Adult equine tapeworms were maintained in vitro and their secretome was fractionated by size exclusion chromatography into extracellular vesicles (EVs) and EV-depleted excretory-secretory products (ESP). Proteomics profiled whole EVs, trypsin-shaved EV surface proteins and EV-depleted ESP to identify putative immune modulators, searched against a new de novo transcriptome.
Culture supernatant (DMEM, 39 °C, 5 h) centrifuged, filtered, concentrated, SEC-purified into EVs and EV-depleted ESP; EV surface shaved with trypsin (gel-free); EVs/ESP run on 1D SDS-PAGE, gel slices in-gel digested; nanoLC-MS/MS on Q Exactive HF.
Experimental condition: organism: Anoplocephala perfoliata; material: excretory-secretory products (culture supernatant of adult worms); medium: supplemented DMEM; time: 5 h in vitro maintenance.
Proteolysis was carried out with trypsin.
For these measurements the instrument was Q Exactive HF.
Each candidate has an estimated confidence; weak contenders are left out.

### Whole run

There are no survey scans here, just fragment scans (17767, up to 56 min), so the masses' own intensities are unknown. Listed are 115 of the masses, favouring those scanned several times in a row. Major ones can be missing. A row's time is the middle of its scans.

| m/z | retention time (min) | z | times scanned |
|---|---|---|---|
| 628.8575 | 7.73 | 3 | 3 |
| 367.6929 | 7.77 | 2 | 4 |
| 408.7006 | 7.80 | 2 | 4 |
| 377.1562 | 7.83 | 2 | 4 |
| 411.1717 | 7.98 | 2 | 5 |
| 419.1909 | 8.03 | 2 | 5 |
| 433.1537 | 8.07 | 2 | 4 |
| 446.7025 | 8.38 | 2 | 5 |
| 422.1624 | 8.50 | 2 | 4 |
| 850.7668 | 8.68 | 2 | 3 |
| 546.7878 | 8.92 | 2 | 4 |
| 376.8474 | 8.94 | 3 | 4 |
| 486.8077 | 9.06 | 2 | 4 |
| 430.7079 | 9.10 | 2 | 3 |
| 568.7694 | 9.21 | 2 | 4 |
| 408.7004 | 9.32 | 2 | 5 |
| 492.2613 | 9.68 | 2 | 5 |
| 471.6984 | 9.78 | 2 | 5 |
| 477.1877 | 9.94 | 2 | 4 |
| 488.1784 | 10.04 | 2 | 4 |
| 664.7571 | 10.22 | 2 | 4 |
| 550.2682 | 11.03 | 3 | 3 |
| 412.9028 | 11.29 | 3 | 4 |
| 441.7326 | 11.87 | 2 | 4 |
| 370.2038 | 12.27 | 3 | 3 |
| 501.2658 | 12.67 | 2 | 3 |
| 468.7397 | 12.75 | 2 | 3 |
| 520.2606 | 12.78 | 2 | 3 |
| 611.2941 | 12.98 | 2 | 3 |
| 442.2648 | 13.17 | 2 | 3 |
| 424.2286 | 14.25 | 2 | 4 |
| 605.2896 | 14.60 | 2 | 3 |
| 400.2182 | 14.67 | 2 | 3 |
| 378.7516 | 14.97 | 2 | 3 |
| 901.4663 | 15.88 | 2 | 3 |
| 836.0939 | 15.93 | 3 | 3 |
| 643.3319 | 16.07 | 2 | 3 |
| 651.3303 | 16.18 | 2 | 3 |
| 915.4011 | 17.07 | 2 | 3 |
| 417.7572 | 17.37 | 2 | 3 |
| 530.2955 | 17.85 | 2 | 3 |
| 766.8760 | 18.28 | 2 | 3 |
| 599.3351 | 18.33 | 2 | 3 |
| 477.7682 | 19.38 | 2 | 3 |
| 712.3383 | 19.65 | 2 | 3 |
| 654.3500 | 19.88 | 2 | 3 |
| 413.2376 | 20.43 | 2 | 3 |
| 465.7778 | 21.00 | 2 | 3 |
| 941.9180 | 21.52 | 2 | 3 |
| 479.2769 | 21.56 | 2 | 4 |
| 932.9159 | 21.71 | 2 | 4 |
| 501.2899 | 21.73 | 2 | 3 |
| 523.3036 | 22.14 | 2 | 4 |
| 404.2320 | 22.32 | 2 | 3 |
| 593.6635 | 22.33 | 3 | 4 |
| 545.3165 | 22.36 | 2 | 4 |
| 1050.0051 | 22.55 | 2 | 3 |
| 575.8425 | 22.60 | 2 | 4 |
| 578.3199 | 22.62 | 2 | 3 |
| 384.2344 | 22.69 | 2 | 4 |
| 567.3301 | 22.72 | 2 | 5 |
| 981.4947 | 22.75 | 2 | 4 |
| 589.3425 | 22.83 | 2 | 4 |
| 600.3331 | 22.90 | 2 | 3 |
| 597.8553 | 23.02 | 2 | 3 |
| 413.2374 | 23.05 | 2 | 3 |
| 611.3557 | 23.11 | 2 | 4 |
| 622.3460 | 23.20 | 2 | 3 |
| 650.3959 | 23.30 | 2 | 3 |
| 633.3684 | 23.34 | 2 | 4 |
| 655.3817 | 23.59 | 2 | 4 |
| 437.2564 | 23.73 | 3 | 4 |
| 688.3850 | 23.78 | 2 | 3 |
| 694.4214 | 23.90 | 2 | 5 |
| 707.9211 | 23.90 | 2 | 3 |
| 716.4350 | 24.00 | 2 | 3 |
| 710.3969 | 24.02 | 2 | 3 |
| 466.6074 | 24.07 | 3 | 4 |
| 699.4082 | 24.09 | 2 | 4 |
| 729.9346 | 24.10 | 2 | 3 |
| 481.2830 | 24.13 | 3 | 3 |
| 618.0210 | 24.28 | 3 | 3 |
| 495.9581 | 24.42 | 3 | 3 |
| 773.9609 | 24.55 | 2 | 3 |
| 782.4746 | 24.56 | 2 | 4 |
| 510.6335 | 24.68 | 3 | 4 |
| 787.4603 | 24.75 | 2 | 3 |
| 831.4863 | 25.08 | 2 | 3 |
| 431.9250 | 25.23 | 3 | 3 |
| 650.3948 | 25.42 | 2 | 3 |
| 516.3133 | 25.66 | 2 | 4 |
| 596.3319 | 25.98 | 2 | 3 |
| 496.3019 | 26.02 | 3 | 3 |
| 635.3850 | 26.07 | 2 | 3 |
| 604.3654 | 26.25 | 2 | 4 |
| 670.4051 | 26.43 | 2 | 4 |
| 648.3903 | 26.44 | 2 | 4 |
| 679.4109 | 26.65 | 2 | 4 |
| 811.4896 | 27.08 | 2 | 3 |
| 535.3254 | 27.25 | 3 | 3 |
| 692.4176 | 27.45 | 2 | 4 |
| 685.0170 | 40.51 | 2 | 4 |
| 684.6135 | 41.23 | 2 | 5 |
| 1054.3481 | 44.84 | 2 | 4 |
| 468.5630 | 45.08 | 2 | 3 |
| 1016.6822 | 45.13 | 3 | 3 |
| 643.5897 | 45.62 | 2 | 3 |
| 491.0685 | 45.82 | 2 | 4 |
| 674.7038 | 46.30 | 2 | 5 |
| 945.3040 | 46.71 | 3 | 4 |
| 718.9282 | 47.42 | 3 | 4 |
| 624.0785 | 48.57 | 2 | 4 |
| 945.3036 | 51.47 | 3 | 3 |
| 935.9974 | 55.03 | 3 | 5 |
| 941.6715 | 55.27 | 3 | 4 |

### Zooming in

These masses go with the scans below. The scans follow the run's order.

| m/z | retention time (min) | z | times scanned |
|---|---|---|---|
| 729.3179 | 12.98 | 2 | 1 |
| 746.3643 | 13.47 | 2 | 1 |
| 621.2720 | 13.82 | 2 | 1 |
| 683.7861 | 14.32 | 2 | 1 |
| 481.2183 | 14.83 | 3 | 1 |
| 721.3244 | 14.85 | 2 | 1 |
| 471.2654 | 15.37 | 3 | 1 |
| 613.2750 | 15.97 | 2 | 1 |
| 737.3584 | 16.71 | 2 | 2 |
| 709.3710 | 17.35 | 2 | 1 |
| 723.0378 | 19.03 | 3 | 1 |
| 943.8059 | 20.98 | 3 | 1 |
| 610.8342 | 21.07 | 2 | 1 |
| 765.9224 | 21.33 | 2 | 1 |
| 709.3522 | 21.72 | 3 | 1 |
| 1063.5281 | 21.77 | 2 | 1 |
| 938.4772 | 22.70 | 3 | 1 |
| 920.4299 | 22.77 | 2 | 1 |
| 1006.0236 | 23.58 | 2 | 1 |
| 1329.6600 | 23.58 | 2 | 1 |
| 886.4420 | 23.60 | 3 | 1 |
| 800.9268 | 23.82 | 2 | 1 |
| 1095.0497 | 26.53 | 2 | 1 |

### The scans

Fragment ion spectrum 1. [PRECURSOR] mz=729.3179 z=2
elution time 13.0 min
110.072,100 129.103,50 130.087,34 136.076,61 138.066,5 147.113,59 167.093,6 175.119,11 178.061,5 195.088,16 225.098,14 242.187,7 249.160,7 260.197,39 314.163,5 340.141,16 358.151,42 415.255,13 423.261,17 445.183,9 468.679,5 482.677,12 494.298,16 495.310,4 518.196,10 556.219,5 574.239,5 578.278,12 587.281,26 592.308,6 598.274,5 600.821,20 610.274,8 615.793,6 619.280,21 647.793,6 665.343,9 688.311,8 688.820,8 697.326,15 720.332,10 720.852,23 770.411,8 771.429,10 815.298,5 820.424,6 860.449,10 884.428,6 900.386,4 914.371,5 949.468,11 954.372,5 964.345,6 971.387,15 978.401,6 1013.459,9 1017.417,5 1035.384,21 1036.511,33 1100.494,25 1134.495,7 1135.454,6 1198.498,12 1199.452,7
Sequence: YGHSENM(ox)EAYLK
P(correct): 0.99
Fragment matches: y1 at 147.113, y2 at 260.197, y3 at 423.261, y4 at 494.298, y8 at 1013.459, y9 at 1100.494, y10++ at 619.280, y11++ at 647.793, b3 at 358.151, b4 at 445.183, b8 at 964.345, b8++ at 482.677, b9 at 1035.384, b9++ at 518.196, y1-H2O at 129.103, y1-NH3 at 130.087, y2-H2O at 242.187, y7-CH4SO at 820.424, y8-CH4SO at 949.468, y10-CH4SO++ at 587.281, y10-H2O++ at 610.274, y11-CH4SO++ at 615.793, b3-H2O at 340.141, b5-H2O at 556.219, b9-CH4SO at 971.387, precursor-CH4SO++ at 697.326, int GH-CO at 167.093, int GH at 195.088, int HS at 225.098, immonium H at 110.072, immonium Y at 136.076

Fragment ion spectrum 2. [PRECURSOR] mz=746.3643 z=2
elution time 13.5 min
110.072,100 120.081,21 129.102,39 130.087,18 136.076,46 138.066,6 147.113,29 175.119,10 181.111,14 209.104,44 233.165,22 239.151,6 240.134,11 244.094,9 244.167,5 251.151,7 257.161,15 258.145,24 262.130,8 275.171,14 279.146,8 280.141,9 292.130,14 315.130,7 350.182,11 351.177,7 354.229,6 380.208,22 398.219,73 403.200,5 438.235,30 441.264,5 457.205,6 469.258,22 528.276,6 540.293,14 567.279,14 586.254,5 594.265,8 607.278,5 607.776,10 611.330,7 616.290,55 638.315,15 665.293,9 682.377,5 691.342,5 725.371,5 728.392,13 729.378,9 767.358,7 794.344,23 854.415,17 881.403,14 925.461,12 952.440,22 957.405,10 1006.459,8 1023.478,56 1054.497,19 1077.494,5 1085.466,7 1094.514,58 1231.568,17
Sequence: FIHAAANEAEYQK
P(correct): 0.99
Fragment matches: y1 at 147.113, y2 at 275.171, y3 at 438.235, y4 at 567.279, y5 at 638.315, y6 at 767.358, y7 at 881.403, y8 at 952.440, y9 at 1023.478, y10 at 1094.514, y11 at 1231.568, y11++ at 616.290, b3 at 398.219, b4 at 469.258, b5 at 540.293, b6 at 611.330, b7 at 725.371, b8 at 854.415, b9 at 925.461, b10 at 1054.497, y1-H2O at 129.102, y1-NH3 at 130.087, y2-H2O at 257.161, y2-NH3 at 258.145, y10-NH3 at 1077.494, y11-NH3++ at 607.776, b3-H2O at 380.208, a2 at 233.165, a4 at 441.264, int HA at 209.104, int NE at 244.094, int IH at 251.151, int HAA at 280.141, int YQ at 292.130, int ANE at 315.130, int HAAA at 351.177, immonium H at 110.072, immonium F at 120.081, immonium Y at 136.076

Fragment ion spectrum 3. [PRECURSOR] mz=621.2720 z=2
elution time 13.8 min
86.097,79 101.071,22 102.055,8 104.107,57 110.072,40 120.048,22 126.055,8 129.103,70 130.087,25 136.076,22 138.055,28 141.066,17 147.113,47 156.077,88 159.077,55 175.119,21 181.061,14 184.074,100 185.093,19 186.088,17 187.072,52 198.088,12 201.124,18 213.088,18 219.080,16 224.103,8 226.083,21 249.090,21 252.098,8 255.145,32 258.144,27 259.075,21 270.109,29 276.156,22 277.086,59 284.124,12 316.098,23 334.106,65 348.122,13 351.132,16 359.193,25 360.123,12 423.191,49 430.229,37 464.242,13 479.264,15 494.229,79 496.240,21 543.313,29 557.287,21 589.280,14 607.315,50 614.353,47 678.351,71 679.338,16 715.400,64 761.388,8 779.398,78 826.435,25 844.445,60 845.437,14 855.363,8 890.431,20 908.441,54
Sequence: DAM(ox)ETALAM(ox)EK
P(correct): 0.99
Fragment matches: y1 at 147.113, y2 at 276.156, y3 at 423.191, y4 at 494.229, y5 at 607.315, y6 at 678.351, y7 at 779.398, y8 at 908.441, b2 at 187.072, b3 at 334.106, y1-H2O at 129.103, y1-NH3 at 130.087, y2-H2O at 258.144, y3-CH4SO at 359.193, y4-CH4SO at 430.229, y5-CH4SO at 543.313, y6-CH4SO at 614.353, y7-CH4SO at 715.400, y7-H2O at 761.388, y8-CH4SO at 844.445, y8-H2O at 890.431, b3-CH4SO at 270.109, b3-H2O at 316.098, a2 at 159.077, int AM(ox)E at 348.122, immonium L/I at 86.097, immonium E at 102.055

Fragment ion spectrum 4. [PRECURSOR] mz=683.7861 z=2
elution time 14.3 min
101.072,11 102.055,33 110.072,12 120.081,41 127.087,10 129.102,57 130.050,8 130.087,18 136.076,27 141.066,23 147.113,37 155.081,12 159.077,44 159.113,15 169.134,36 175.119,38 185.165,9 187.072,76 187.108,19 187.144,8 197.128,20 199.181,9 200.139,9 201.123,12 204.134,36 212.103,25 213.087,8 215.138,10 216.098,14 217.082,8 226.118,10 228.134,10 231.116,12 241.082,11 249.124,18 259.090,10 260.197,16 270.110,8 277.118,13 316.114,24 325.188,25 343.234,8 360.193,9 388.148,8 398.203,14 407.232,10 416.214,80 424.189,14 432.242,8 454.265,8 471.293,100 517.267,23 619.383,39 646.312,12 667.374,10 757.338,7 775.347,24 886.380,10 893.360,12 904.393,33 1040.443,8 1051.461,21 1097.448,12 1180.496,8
Sequence: GEEFEEETPDGK
P(correct): 0.99
Fragment matches: y1 at 147.113, y2 at 204.134, y4 at 416.214, y5 at 517.267, y7 at 775.347, y8 at 904.393, y9 at 1051.461, y10 at 1180.496, b2 at 187.072, b3 at 316.114, y1-H2O at 129.102, y1-NH3 at 130.087, y2-NH3 at 187.108, y4-H2O at 398.203, y7-H2O at 757.338, y8-H2O at 886.380, a2 at 159.077, int PD at 213.087, int EF-CO at 249.124, int PDG at 270.110, int EF at 277.118, immonium E at 102.055, immonium F at 120.081

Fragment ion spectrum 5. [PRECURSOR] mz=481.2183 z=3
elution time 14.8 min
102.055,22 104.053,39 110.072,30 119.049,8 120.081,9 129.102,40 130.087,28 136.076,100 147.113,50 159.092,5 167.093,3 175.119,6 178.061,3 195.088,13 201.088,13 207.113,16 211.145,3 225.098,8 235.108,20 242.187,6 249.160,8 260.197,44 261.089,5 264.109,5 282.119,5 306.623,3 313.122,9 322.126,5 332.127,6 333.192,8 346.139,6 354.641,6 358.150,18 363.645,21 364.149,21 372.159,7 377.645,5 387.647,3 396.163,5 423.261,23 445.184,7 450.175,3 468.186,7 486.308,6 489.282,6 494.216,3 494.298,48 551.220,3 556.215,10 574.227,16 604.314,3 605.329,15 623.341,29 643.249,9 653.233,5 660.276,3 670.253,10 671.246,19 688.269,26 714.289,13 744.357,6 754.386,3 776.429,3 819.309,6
Against scan 1, this peptide measures about 15.99 Da lighter. Recurring here: that scan's b3, b4, y1, y2, y3 and y4.
Sequence: YGHSENMEAYLK
P(correct): 0.99
Fragment matches: y1 at 147.113, y2 at 260.197, y3 at 423.261, y4 at 494.298, y5 at 623.341, y6 at 754.386, b3 at 358.150, b4 at 445.184, b5 at 574.227, b6 at 688.269, b7 at 819.309, y1-H2O at 129.102, y1-NH3 at 130.087, y2-H2O at 242.187, y5-H2O at 605.329, b5-H2O at 556.215, b6-H2O at 670.253, b6-NH3 at 671.246, a6 at 660.276, int GH-CO at 167.093, int GH at 195.088, int EA at 201.088, int AY-CO at 207.113, int HS at 225.098, int AY at 235.108, int ME at 261.089, int GHS-H2O at 264.109, int GHS at 282.119, int MEA at 332.127, int EAY-H2O at 346.139, int EAY at 364.149, int HSEN at 468.186, immonium E at 102.055, immonium M at 104.053, immonium H at 110.072, immonium Y at 136.076

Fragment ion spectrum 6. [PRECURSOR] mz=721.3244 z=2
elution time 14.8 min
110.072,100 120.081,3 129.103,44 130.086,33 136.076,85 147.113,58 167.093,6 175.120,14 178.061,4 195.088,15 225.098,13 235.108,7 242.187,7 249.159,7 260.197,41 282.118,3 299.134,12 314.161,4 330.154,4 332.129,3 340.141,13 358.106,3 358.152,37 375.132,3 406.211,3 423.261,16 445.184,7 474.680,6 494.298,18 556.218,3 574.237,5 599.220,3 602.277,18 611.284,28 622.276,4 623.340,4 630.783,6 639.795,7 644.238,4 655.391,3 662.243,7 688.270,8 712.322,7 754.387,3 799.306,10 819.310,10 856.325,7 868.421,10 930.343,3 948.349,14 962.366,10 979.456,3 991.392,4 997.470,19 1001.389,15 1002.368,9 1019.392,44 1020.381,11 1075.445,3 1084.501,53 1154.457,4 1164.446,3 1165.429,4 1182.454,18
Same neutral mass as scan 5, in a different charge state and at about the same time. The peaks in common include that scan's b6, b7, y1, y2, y3, y4, y5 and y6.
Sequence: YGHSENMEAYLK
P(correct): 0.99
Fragment matches: y1 at 147.113, y2 at 260.197, y3 at 423.261, y4 at 494.298, y5 at 623.340, y6 at 754.387, y7 at 868.421, y8 at 997.470, y9 at 1084.501, y10++ at 611.284, y11++ at 639.795, b3 at 358.152, b4 at 445.184, b6 at 688.270, b7 at 819.310, b8 at 948.349, b8++ at 474.680, b9 at 1019.392, b10 at 1182.454, y1-H2O at 129.103, y1-NH3 at 130.086, y2-H2O at 242.187, y8-H2O at 979.456, y10-H2O++ at 602.277, y11-H2O++ at 630.783, b3-H2O at 340.141, b5-H2O at 556.218, b8-H2O at 930.343, b9-H2O at 1001.389, b9-NH3 at 1002.368, b10-H2O at 1164.446, b10-NH3 at 1165.429, a3 at 330.154, a9 at 991.392, a10 at 1154.457, precursor-H2O++ at 712.322, int GH-CO at 167.093, int GH at 195.088, int HS at 225.098, int AY at 235.108, int GHS at 282.118, int MEA at 332.129, int ENM at 375.132, immonium H at 110.072, immonium Y at 136.076

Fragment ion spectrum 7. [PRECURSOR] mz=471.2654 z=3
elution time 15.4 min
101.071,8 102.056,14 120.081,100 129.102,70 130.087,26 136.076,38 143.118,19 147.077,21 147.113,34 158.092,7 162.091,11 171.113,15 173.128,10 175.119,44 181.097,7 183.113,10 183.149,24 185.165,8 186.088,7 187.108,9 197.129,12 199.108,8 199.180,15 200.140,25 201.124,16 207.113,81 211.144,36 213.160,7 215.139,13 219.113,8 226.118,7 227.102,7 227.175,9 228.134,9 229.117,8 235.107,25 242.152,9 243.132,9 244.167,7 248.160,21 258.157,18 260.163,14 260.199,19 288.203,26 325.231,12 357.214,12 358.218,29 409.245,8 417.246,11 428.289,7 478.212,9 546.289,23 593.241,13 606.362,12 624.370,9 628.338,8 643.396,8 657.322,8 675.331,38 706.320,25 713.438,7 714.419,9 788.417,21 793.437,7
Sequence: SKPTPLLEEEIR
P(correct): 0.99
Fragment matches: y1 at 175.119, y2 at 288.203, y3 at 417.246, y4 at 546.289, y5 at 675.331, y6 at 788.417, b6 at 624.370, y1-NH3 at 158.092, y5-H2O at 657.322, b2-NH3 at 199.108, b6-H2O at 606.362, immonium E at 102.056

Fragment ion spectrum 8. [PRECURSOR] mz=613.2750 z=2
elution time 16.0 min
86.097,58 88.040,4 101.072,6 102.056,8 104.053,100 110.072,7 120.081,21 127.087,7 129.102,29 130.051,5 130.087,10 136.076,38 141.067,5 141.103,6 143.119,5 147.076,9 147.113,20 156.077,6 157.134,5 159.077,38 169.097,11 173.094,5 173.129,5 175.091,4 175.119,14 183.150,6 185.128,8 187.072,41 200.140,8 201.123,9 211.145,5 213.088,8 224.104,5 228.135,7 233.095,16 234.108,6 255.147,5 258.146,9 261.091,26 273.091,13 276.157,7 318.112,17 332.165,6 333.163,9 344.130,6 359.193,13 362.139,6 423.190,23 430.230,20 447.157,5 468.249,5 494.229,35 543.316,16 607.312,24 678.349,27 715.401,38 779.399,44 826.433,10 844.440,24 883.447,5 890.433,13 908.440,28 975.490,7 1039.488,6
Against scan 3, the neutral mass is about 15.99 Da lighter. Recurring here: that scan's y1, y2, y3, y4, y5, y6, y7 and y8. Shifted by that mass: that scan's b3 to 318.112.
Sequence: DAMETALAM(ox)EK
P(correct): 0.99
Fragment matches: y1 at 147.113, y2 at 276.157, y3 at 423.190, y4 at 494.229, y5 at 607.312, y6 at 678.349, y7 at 779.399, y8 at 908.440, y9 at 1039.488, b2 at 187.072, b3 at 318.112, b4 at 447.157, y1-H2O at 129.102, y1-NH3 at 130.087, y2-H2O at 258.146, y3-CH4SO at 359.193, y4-CH4SO at 430.230, y5-CH4SO at 543.316, y7-CH4SO at 715.401, y8-CH4SO at 844.440, y8-H2O at 890.433, a1 at 88.040, a2 at 159.077, int AL-CO at 157.134, int TA at 173.094, int AL at 185.128, int ME-CO at 233.095, int ME at 261.091, int LAM(ox) at 332.165, int MET-H2O at 344.130, int MET at 362.139, immonium L/I at 86.097, immonium E at 102.056, immonium M at 104.053

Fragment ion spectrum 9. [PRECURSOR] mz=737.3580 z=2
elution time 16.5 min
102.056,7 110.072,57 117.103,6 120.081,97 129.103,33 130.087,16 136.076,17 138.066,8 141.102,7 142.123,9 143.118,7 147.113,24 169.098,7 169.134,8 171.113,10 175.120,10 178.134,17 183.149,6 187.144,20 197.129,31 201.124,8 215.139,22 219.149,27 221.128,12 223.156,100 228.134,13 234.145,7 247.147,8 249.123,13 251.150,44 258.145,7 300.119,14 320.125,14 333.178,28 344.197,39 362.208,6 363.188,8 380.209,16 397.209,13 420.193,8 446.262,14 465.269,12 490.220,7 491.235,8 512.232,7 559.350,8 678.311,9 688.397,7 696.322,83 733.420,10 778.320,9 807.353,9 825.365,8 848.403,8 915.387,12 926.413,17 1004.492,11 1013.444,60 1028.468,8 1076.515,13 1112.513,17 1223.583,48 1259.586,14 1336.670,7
Sequence: HIFGESDELIGEK
P(correct): 0.90
Fragment matches: y1 at 147.113, y3 at 333.178, y4 at 446.262, y5 at 559.350, y6 at 688.397, y10 at 1076.515, y11 at 1223.583, y12 at 1336.670, b2 at 251.150, b8 at 915.387, b9 at 1028.468, y1-H2O at 129.103, y1-NH3 at 130.087, y2-H2O at 258.145, b3-H2O at 380.209, a2 at 223.156, int IG-CO at 143.118, int IG at 171.113, immonium E at 102.056, immonium H at 110.072, immonium F at 120.081

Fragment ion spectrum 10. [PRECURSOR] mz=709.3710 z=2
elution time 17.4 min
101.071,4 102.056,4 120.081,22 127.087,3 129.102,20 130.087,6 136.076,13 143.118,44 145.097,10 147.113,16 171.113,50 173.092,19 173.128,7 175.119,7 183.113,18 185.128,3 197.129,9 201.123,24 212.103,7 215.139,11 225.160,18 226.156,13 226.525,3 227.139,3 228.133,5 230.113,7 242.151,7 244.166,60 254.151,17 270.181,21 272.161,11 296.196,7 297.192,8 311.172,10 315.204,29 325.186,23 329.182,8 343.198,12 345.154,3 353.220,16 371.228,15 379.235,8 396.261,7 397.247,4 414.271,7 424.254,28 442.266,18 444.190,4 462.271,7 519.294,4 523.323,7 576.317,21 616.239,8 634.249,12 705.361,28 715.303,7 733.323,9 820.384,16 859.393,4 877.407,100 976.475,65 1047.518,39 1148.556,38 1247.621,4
Sequence: GLVTAVGDEGGFAPK
P(correct): 0.99
Fragment matches: y1 at 147.113, y2 at 244.166, y3 at 315.204, y4 at 462.271, y5 at 519.294, y6 at 576.317, y7 at 705.361, y8 at 820.384, y9 at 877.407, y10 at 976.475, y11 at 1047.518, y12 at 1148.556, y13 at 1247.621, b2 at 171.113, b3 at 270.181, b4 at 371.228, b5 at 442.266, y1-H2O at 129.102, y1-NH3 at 130.087, y2-H2O at 226.156, y2-NH3 at 227.139, y3-H2O at 297.192, y9-H2O at 859.393, b4-H2O at 353.220, b5-H2O at 424.254, b6-H2O at 523.323, a2 at 143.118, a5 at 414.271, int TA-CO at 145.097, int TA at 173.092, int VT-CO at 173.128, int VT-H2O at 183.113, int VT at 201.123, int AVG at 228.133, int VTA-H2O at 254.151, int VTA at 272.161, int TAVG at 329.182, immonium E at 102.056, immonium F at 120.081

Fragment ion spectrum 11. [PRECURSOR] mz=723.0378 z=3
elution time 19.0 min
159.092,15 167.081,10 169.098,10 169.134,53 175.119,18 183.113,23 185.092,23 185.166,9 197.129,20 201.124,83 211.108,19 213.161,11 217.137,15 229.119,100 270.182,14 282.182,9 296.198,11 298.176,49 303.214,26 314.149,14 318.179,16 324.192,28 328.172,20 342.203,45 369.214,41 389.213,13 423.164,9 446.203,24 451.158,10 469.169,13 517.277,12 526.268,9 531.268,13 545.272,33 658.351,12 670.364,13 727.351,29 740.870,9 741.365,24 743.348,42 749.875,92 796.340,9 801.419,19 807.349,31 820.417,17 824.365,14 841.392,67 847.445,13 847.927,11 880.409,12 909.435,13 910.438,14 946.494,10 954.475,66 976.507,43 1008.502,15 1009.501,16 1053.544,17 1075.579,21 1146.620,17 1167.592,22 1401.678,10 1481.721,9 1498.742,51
Sequence: EVIMPVPSFNVINGGSHAGNK
P(correct): 0.99
Fragment matches: y3 at 318.179, y4 at 389.213, y5 at 526.268, y8 at 727.351, y9 at 841.392, y10 at 954.475, y11 at 1053.544, y12 at 1167.592, y14 at 1401.678, y15 at 1498.742, y15++ at 749.875, y17++ at 847.927, b2 at 229.119, b3 at 342.203, y9-NH3 at 824.365, y15-NH3 at 1481.721, y15-H2O++ at 740.870, y15-NH3++ at 741.365, b2-H2O at 211.108, b3-H2O at 324.192, a2 at 201.124, int PS-H2O at 167.081, int PV-CO at 169.134, int PS at 185.092, int VI-CO at 185.166, int PV at 197.129, int VI at 213.161, int MPV at 328.172, int PSFN at 446.203, int PSFNV at 545.272

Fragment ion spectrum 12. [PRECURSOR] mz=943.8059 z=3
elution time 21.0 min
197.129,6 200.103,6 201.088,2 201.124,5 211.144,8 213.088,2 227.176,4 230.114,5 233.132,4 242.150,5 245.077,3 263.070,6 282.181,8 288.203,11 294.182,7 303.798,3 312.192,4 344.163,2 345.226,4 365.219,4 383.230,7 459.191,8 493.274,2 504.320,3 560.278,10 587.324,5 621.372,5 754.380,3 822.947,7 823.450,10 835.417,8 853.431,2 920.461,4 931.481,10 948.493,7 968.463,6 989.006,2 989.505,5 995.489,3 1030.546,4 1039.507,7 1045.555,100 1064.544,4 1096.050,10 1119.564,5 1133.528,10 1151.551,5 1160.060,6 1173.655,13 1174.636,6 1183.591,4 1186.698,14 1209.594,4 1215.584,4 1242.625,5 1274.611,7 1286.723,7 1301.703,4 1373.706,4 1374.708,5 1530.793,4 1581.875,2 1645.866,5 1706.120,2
Sequence: APLTQQDVDALM(ox)DELKPLTTSEELR
P(correct): 0.99
Fragment matches: y2 at 288.203, y7 at 835.417, y8 at 948.493, y9 at 1045.555, y10 at 1173.655, y10++ at 587.324, y11 at 1286.723, y13 at 1530.793, y16++ at 931.481, y17++ at 989.006, y19++ at 1096.050, y20++ at 1160.060, y22++ at 1274.611, b3 at 282.181, b4 at 383.230, b7 at 754.380, b8 at 853.431, b9 at 968.463, b10 at 1039.507, y20-NH3++ at 1151.551, y21-NH3++ at 1215.584, y22-CH4SO++ at 1242.625, b4-H2O at 365.219, b5-H2O at 493.274, b18-NH3++ at 989.505, int PL at 211.144, int TQ at 230.114, int DE at 245.077, int M(ox)D at 263.070, int PLT-H2O at 294.182, int PLT at 312.192

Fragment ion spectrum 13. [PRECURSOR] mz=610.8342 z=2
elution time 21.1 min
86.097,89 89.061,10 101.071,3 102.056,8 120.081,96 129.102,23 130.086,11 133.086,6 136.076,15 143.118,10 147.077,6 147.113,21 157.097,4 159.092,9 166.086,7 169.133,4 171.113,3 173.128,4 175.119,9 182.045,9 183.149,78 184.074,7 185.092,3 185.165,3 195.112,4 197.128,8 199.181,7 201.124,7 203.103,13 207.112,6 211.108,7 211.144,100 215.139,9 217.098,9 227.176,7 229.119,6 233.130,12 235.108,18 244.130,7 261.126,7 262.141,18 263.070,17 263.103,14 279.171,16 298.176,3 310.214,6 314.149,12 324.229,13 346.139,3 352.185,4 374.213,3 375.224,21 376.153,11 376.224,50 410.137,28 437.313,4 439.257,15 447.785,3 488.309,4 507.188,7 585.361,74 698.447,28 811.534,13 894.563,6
Sequence: FDM(ox)LLPLLDK
P(correct): 0.99
Fragment matches: y1 at 147.113, y2 at 262.141, y3 at 375.224, y4 at 488.309, y5 at 585.361, y6 at 698.447, y7 at 811.534, b2 at 263.103, b3 at 410.137, y1-H2O at 129.102, y1-NH3 at 130.086, y2-H2O at 244.130, y8-CH4SO at 894.563, b3-CH4SO at 346.139, a2 at 235.108, int LP-CO at 183.149, int LL-CO at 199.181, int LD-CO at 201.124, int LP at 211.144, int LL at 227.176, int LD at 229.119, int M(ox)L-CO at 233.130, int M(ox)L at 261.126, int DM(ox) at 263.070, int LLP at 324.229, int M(ox)LL at 374.213, int DM(ox)L at 376.153, int LLPL at 437.313, int PLLD at 439.257, immonium L/I at 86.097, immonium F at 120.081

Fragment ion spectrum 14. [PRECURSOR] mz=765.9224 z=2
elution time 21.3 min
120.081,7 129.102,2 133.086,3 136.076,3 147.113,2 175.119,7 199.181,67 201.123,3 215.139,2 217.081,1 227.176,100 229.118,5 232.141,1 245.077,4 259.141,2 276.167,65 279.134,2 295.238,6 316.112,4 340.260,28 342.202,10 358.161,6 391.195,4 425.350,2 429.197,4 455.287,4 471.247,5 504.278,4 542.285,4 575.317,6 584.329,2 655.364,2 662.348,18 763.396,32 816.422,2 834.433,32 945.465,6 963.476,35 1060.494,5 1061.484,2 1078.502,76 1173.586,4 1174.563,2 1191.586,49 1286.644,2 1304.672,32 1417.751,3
Sequence: LLLLDEATSALDTR
P(correct): 0.50
Runners-up: ILLLDEATSALDTR 0.50
Fragment matches under the best match: y1 at 175.119, y2 at 276.167, y3 at 391.195, y4 at 504.278, y5 at 575.317, y6 at 662.348, y7 at 763.396, y8 at 834.433, y9 at 963.476, y10 at 1078.502, y11 at 1191.586, y12 at 1304.672, y13 at 1417.751, b2 at 227.176, b3 at 340.260, y2-NH3 at 259.141, y8-H2O at 816.422, y9-H2O at 945.465, y10-H2O at 1060.494, y10-NH3 at 1061.484, y11-H2O at 1173.586, y11-NH3 at 1174.563, a2 at 199.181, int LD-CO at 201.123, int DT at 217.081, int LD at 229.118, int DE at 245.077, int DEA at 316.112, int LLD at 342.202, int LDE at 358.161, int LDEA at 429.197, int LLLD at 455.287, int LLDE at 471.247

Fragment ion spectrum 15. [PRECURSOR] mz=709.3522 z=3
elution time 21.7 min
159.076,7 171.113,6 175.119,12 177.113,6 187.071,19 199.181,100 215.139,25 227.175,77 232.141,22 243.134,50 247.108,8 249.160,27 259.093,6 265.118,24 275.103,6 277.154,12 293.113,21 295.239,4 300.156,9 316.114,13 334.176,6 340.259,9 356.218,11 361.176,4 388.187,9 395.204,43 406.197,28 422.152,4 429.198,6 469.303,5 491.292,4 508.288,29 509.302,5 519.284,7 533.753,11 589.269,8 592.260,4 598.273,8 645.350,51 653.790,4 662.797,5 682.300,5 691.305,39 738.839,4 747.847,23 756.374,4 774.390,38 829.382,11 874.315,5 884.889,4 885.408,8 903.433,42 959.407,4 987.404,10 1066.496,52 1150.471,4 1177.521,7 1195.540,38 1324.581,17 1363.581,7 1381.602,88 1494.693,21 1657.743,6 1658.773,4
Sequence: LLLEYLGEEYEEHLYGR
P(correct): 0.99
Fragment matches: y1 at 175.119, y2 at 232.141, y3 at 395.204, y4 at 508.288, y5 at 645.350, y6 at 774.390, y7 at 903.433, y8 at 1066.496, y8++ at 533.753, y9 at 1195.540, y9++ at 598.273, y10 at 1324.581, y10++ at 662.797, y11 at 1381.602, y11++ at 691.305, y12 at 1494.693, y12++ at 747.847, y13 at 1657.743, y13++ at 829.382, b2 at 227.175, b3 at 340.259, b4 at 469.303, y6-H2O at 756.374, y9-H2O at 1177.521, y9-H2O++ at 589.269, y10-H2O++ at 653.790, y11-H2O at 1363.581, y11-H2O++ at 682.300, y12-H2O++ at 738.839, y14-H2O++ at 884.889, a2 at 199.181, int GE-CO at 159.076, int LG at 171.113, int GE at 187.071, int LE-CO at 215.139, int LE at 243.134, int YL-CO at 249.160, int EE at 259.093, int EY-CO at 265.118, int EY-H2O at 275.103, int YL at 277.154, int EY at 293.113, int LGE at 300.156, int GEE at 316.114, int YLG at 334.176, int LLE at 356.218, int LEY-H2O at 388.187, int LEY at 406.197, int LGEE at 429.198, int LLEY at 519.284

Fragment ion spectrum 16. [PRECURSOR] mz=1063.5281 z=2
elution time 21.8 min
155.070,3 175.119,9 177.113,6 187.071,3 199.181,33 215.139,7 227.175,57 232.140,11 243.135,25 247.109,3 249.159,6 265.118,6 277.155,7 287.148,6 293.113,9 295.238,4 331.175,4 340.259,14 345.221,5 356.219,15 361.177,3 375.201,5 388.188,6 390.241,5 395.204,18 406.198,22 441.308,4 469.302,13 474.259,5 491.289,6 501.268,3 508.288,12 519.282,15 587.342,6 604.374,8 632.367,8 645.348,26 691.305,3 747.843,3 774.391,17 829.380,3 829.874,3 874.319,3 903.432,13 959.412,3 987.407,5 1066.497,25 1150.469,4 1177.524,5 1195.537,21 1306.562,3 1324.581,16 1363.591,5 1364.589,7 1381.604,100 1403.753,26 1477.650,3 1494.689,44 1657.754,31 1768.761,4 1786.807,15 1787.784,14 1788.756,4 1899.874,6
The same neutral mass as scan 15, in a different charge state and at about the same time. Recurring here: scan 15's y9, y10, y11, y11++, y12, y12++, y13 and y13++.
Sequence: LLLEYLGEEYEEHLYGR
P(correct): 0.99
Fragment matches: y1 at 175.119, y2 at 232.140, y3 at 395.204, y4 at 508.288, y5 at 645.348, y6 at 774.391, y7 at 903.432, y8 at 1066.497, y9 at 1195.537, y10 at 1324.581, y11 at 1381.604, y11++ at 691.305, y12 at 1494.689, y12++ at 747.843, y13 at 1657.754, y13++ at 829.380, y14 at 1786.807, y15 at 1899.874, b2 at 227.175, b3 at 340.259, b4 at 469.302, b5 at 632.367, y9-H2O at 1177.524, y10-H2O at 1306.562, y11-H2O at 1363.591, y11-NH3 at 1364.589, y12-NH3 at 1477.650, a2 at 199.181, a4 at 441.308, a5 at 604.374, int GE at 187.071, int LE-CO at 215.139, int LE at 243.135, int YL-CO at 249.159, int EY-CO at 265.118, int YL at 277.155, int EY at 293.113, int LLE at 356.219, int LEY-H2O at 388.188, int LEY at 406.198, int LLEY at 519.282

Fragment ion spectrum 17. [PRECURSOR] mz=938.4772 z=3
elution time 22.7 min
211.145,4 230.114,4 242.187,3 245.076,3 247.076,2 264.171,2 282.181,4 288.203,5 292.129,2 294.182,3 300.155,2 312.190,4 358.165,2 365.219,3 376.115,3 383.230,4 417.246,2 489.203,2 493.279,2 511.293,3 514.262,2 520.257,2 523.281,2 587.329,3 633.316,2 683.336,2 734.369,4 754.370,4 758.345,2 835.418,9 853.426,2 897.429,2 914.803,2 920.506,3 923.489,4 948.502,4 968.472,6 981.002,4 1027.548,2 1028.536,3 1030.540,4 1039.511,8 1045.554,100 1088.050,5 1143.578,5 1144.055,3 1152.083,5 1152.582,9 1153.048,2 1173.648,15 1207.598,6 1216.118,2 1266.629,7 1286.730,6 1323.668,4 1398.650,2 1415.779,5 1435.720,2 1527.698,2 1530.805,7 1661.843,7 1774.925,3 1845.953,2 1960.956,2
Against scan 12, the neutral mass is about 15.99 Da lighter. Recurring here: scan 12's y2, y7, y8, y9, y10, y10++, y11 and y13. Shifted by that mass, divided by the ion's charge: that scan's y16++ to 923.489, y17++ to 981.002, y19++ to 1088.050, y20++ to 1152.083, y22++ to 1266.629.
Sequence: APLTQQDVDALMDELKPLTTSEELR
P(correct): 0.99
Fragment matches: y2 at 288.203, y3 at 417.246, y5 at 633.316, y6 at 734.369, y7 at 835.418, y8 at 948.502, y9 at 1045.554, y9++ at 523.281, y10 at 1173.648, y10++ at 587.329, y11 at 1286.730, y12 at 1415.779, y13 at 1530.805, y14 at 1661.843, y15 at 1774.925, y16 at 1845.953, y16++ at 923.489, y17++ at 981.002, y18++ at 1030.540, y19++ at 1088.050, y20++ at 1152.083, y21++ at 1216.118, y22++ at 1266.629, y24+++ at 914.803, b3 at 282.181, b4 at 383.230, b5 at 511.293, b7 at 754.370, b9 at 968.472, b10 at 1039.511, b11 at 1152.582, b13 at 1398.650, b14 at 1527.698, y9-H2O at 1027.548, y9-NH3 at 1028.536, y20-NH3++ at 1143.578, y21-NH3++ at 1207.598, b3-H2O at 264.171, b4-H2O at 365.219, b5-H2O at 493.279, int PL at 211.145, int TQ at 230.114, int LK at 242.187, int DE at 245.076, int MD at 247.076, int PLT-H2O at 294.182, int DAL at 300.155, int PLT at 312.190, int MDE at 376.115, int LMDE at 489.203, int PLTQQD at 683.336

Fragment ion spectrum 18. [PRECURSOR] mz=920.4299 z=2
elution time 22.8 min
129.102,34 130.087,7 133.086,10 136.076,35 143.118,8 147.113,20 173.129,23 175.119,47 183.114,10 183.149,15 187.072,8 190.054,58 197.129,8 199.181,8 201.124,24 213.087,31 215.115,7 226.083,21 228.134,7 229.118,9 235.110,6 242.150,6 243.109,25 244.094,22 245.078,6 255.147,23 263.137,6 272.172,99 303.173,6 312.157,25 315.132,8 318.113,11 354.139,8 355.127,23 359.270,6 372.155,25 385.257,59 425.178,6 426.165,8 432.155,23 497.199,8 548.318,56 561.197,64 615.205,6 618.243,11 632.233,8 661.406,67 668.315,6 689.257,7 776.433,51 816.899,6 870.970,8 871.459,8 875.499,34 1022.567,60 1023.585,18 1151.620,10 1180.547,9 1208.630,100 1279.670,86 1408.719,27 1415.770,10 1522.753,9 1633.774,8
Sequence: (ac)-M(ox)QNEAGEFVDIYLPR
P(correct): 0.99
Fragment matches: y1 at 175.119, y2 at 272.172, y3 at 385.257, y4 at 548.318, y5 at 661.406, y6 at 776.433, y7 at 875.499, y8 at 1022.567, y9 at 1151.620, y10 at 1208.630, y11 at 1279.670, y12 at 1408.719, y13 at 1522.753, b1 at 190.054, b2 at 318.113, b3 at 432.155, b4 at 561.197, b5 at 632.233, b6 at 689.257, y2-NH3 at 255.147, y14-NH3 at 1633.774, y14-H2O++ at 816.899, b4-CH4SO at 497.199, b5-NH3 at 615.205, int GE at 187.072, int DI-CO at 201.124, int QN-CO at 215.115, int NE-H2O at 226.083, int DI at 229.118, int QN at 243.109, int NE at 244.094, int NEA at 315.132, int QNE-H2O at 354.139, int QNE at 372.155, immonium Y at 136.076

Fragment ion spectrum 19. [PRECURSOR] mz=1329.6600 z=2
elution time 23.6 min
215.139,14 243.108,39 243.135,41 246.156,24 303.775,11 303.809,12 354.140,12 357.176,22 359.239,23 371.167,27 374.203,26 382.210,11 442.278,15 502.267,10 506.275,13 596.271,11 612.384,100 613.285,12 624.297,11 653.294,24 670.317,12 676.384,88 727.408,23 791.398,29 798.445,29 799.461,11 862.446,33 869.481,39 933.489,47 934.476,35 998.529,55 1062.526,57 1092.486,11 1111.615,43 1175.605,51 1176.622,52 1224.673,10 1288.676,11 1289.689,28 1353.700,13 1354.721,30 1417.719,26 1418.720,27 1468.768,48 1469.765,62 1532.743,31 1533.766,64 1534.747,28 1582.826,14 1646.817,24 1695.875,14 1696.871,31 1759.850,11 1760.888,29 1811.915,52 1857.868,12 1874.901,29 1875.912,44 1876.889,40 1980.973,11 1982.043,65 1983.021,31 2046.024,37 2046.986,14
Sequence: IENQQGIDNLDEIIEAADGIM(ox)IAR at M+1
P(correct): 0.55
Runners-up: IENQQGIDN(deam)LDEIIEAADGIM(ox)IAR 0.45
Fragment matches under the best match: y2 at 246.156, y3 at 359.239, y4 at 506.275, y6 at 676.384, y7 at 791.398, y8 at 862.446, y9 at 933.489, y10 at 1062.526, y11 at 1175.605, y12 at 1288.676, y13 at 1417.719, y14 at 1532.743, y17 at 1874.901, b2 at 243.135, b3 at 357.176, b5 at 613.285, b6 at 670.317, y4-CH4SO at 442.278, y6-CH4SO at 612.384, y7-CH4SO at 727.408, y8-CH4SO at 798.445, y9-CH4SO at 869.481, y10-CH4SO at 998.529, y11-CH4SO at 1111.615, y14-CH4SO at 1468.768, y17-NH3 at 1857.868, b5-NH3 at 596.271, b6-NH3 at 653.294, a2 at 215.139, int NQQ at 371.167, y12 isotope at 1289.689, y13 isotope at 1418.720, y14-CH4SO isotope at 1469.765, y17 isotope at 1875.912

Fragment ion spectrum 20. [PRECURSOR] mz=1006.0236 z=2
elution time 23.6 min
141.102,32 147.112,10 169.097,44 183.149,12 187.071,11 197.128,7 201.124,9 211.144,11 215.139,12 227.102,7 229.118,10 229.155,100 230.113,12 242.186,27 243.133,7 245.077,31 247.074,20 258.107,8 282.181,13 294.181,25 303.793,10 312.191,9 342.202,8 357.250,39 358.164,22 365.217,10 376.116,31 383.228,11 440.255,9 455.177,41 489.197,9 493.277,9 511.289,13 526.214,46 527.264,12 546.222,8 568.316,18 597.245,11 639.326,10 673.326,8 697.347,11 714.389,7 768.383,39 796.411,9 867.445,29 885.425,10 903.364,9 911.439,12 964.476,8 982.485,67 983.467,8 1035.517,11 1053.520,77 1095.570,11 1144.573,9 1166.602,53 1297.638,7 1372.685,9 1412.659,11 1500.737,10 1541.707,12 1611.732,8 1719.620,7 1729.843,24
Sequence: PALTQQEVDALMDELKPL
P(correct): 0.40
Runners-up: APLTQQEVDALMDELKPL 0.35
Fragment matches under the best match: y2 at 229.155, y3 at 357.250, y6 at 714.389, y10 at 1144.573, y12 at 1372.685, y13 at 1500.737, y15 at 1729.843, b2 at 169.097, b3 at 282.181, b4 at 383.228, b5 at 511.289, b7 at 768.383, b8 at 867.445, b9 at 982.485, b10 at 1053.520, b11 at 1166.602, b12 at 1297.638, b13 at 1412.659, b14 at 1541.707, y2-H2O at 211.144, b4-H2O at 365.217, b5-H2O at 493.277, b9-H2O at 964.476, b10-H2O at 1035.517, a2 at 141.102, int DA at 187.071, int LT-H2O at 197.128, int EV-CO at 201.124, int LT at 215.139, int EV at 229.118, int TQ at 230.113, int LK at 242.186, int EL at 243.133, int DE at 245.077, int MD at 247.074, int QE at 258.107, int MDE at 376.116, int LMDE at 489.197

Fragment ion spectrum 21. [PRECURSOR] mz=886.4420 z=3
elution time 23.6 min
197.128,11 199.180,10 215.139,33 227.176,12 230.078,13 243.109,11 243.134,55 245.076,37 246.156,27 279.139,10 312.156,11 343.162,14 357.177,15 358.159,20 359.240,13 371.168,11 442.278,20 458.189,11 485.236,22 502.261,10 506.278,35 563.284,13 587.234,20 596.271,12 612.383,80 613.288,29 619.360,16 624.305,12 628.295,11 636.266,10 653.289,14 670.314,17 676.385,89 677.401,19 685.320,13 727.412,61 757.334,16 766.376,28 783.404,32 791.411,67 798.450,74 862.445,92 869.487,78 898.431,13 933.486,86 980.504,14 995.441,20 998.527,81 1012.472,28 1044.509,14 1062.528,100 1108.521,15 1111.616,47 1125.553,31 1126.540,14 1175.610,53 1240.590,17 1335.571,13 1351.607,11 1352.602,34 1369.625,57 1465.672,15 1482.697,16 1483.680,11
Sequence: IENQQGIDNLDEIIEAADGIM(ox)IAR
P(correct): 0.99
Fragment matches: y2 at 246.156, y3 at 359.240, y4 at 506.278, y5 at 619.360, y6 at 676.385, y7 at 791.411, y8 at 862.445, y9 at 933.486, y10 at 1062.528, y11 at 1175.610, b2 at 243.134, b3 at 357.177, b4 at 485.236, b5 at 613.288, b6 at 670.314, b7 at 783.404, b8 at 898.431, b9 at 1012.472, b10 at 1125.553, b11 at 1240.590, b12 at 1369.625, b13 at 1482.697, y4-CH4SO at 442.278, y6-CH4SO at 612.383, y7-CH4SO at 727.412, y8-CH4SO at 798.450, y9-CH4SO at 869.487, y10-CH4SO at 998.527, y10-H2O at 1044.509, y11-CH4SO at 1111.616, b5-NH3 at 596.271, b6-NH3 at 653.289, b7-NH3 at 766.376, b9-NH3 at 995.441, b10-NH3 at 1108.521, b12-H2O at 1351.607, b12-NH3 at 1352.602, b13-NH3 at 1465.672, a2 at 215.139, int II-CO at 199.180, int II at 227.176, int DN at 230.078, int NQ at 243.109, int DE at 245.076, int IDN at 343.162, int LDE at 358.159, int NQQ at 371.168, int DNLD at 458.189

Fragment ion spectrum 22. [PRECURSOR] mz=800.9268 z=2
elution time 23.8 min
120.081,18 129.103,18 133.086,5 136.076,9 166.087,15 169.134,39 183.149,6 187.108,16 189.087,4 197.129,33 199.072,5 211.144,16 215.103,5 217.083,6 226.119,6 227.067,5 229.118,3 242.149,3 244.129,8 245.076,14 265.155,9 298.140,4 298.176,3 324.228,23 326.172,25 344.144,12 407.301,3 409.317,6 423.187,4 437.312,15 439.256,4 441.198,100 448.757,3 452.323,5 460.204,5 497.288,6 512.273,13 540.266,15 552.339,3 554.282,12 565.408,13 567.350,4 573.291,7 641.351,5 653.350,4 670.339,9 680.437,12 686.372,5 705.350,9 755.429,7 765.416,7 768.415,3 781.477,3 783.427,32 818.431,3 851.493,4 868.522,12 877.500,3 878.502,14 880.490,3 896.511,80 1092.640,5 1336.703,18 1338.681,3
Sequence: DTDKPLLLPVEDVF
P(correct): 0.99
Fragment matches: y1 at 166.087, y2 at 265.155, y6 at 705.350, y7 at 818.431, b2 at 217.083, b4 at 460.204, b6 at 670.339, b7 at 783.427, b8 at 896.511, b8++ at 448.757, b9++ at 497.288, b10 at 1092.640, b12 at 1336.703, b2-H2O at 199.072, b7-H2O at 765.416, b8-H2O at 878.502, a2 at 189.087, a7 at 755.429, a8 at 868.522, int PLL at 324.228, int PVE at 326.172, int VED at 344.144, int PLLL at 437.312, int LPVE at 439.256, int PVED at 441.198, int KPLL at 452.323, int PVEDV at 540.266, immonium F at 120.081

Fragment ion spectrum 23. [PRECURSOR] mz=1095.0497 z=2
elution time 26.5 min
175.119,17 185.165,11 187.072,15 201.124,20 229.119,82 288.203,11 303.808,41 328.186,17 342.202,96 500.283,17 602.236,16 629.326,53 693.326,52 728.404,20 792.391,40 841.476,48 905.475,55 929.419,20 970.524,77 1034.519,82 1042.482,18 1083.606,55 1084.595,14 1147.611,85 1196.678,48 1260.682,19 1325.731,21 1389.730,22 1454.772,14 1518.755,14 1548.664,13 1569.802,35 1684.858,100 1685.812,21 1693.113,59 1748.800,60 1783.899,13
Sequence: IDLVDDEELLELVEM(ox)EIR
P(correct): 0.99
Fragment matches: y1 at 175.119, y2 at 288.203, y5 at 693.326, y6 at 792.391, y7 at 905.475, y8 at 1034.519, y9 at 1147.611, y10 at 1260.682, y11 at 1389.730, b2 at 229.119, b3 at 342.202, b8 at 929.419, y4-CH4SO at 500.283, y5-CH4SO at 629.326, y7-CH4SO at 841.476, y8-CH4SO at 970.524, y9-CH4SO at 1083.606, y11-CH4SO at 1325.731, y12-CH4SO at 1454.772, y13-CH4SO at 1569.802, y15-CH4SO at 1783.899, a2 at 201.124, int DLV at 328.186

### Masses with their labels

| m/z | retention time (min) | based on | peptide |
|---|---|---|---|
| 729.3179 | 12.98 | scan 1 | YGHSENM(ox)EAYLK |
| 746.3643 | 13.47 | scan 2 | FIHAAANEAEYQK |
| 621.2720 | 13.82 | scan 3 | DAM(ox)ETALAM(ox)EK |
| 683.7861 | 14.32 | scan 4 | GEEFEEETPDGK |
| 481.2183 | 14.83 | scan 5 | YGHSENMEAYLK |
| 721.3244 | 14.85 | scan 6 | YGHSENMEAYLK |
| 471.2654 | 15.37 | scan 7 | SKPTPLLEEEIR |
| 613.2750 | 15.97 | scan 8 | DAMETALAM(ox)EK |
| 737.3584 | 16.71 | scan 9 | HIFGESDELIGEK |
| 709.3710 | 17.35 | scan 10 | GLVTAVGDEGGFAPK |
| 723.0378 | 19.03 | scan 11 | EVIMPVPSFNVINGGSHAGNK |
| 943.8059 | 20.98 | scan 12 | APLTQQDVDALM(ox)DELKPLTTSEELR |
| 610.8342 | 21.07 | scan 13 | FDM(ox)LLPLLDK |
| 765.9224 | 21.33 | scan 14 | LLLLDEATSALDTR (I or L uncertain) |
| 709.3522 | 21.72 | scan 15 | LLLEYLGEEYEEHLYGR |
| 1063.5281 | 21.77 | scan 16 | LLLEYLGEEYEEHLYGR |
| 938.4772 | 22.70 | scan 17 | APLTQQDVDALMDELKPLTTSEELR |
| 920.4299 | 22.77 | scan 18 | (ac)-M(ox)QNEAGEFVDIYLPR |
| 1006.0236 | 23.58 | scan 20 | PALTQQEVDALMDELKPL (only a guess) |
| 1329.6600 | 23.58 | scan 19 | IENQQGIDNLDEIIEAADGIM(ox)IAR at M+1 (uncertain) |
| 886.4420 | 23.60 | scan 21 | IENQQGIDNLDEIIEAADGIM(ox)IAR |
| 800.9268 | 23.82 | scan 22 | DTDKPLLLPVEDVF |
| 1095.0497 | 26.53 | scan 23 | IDLVDDEELLELVEM(ox)EIR |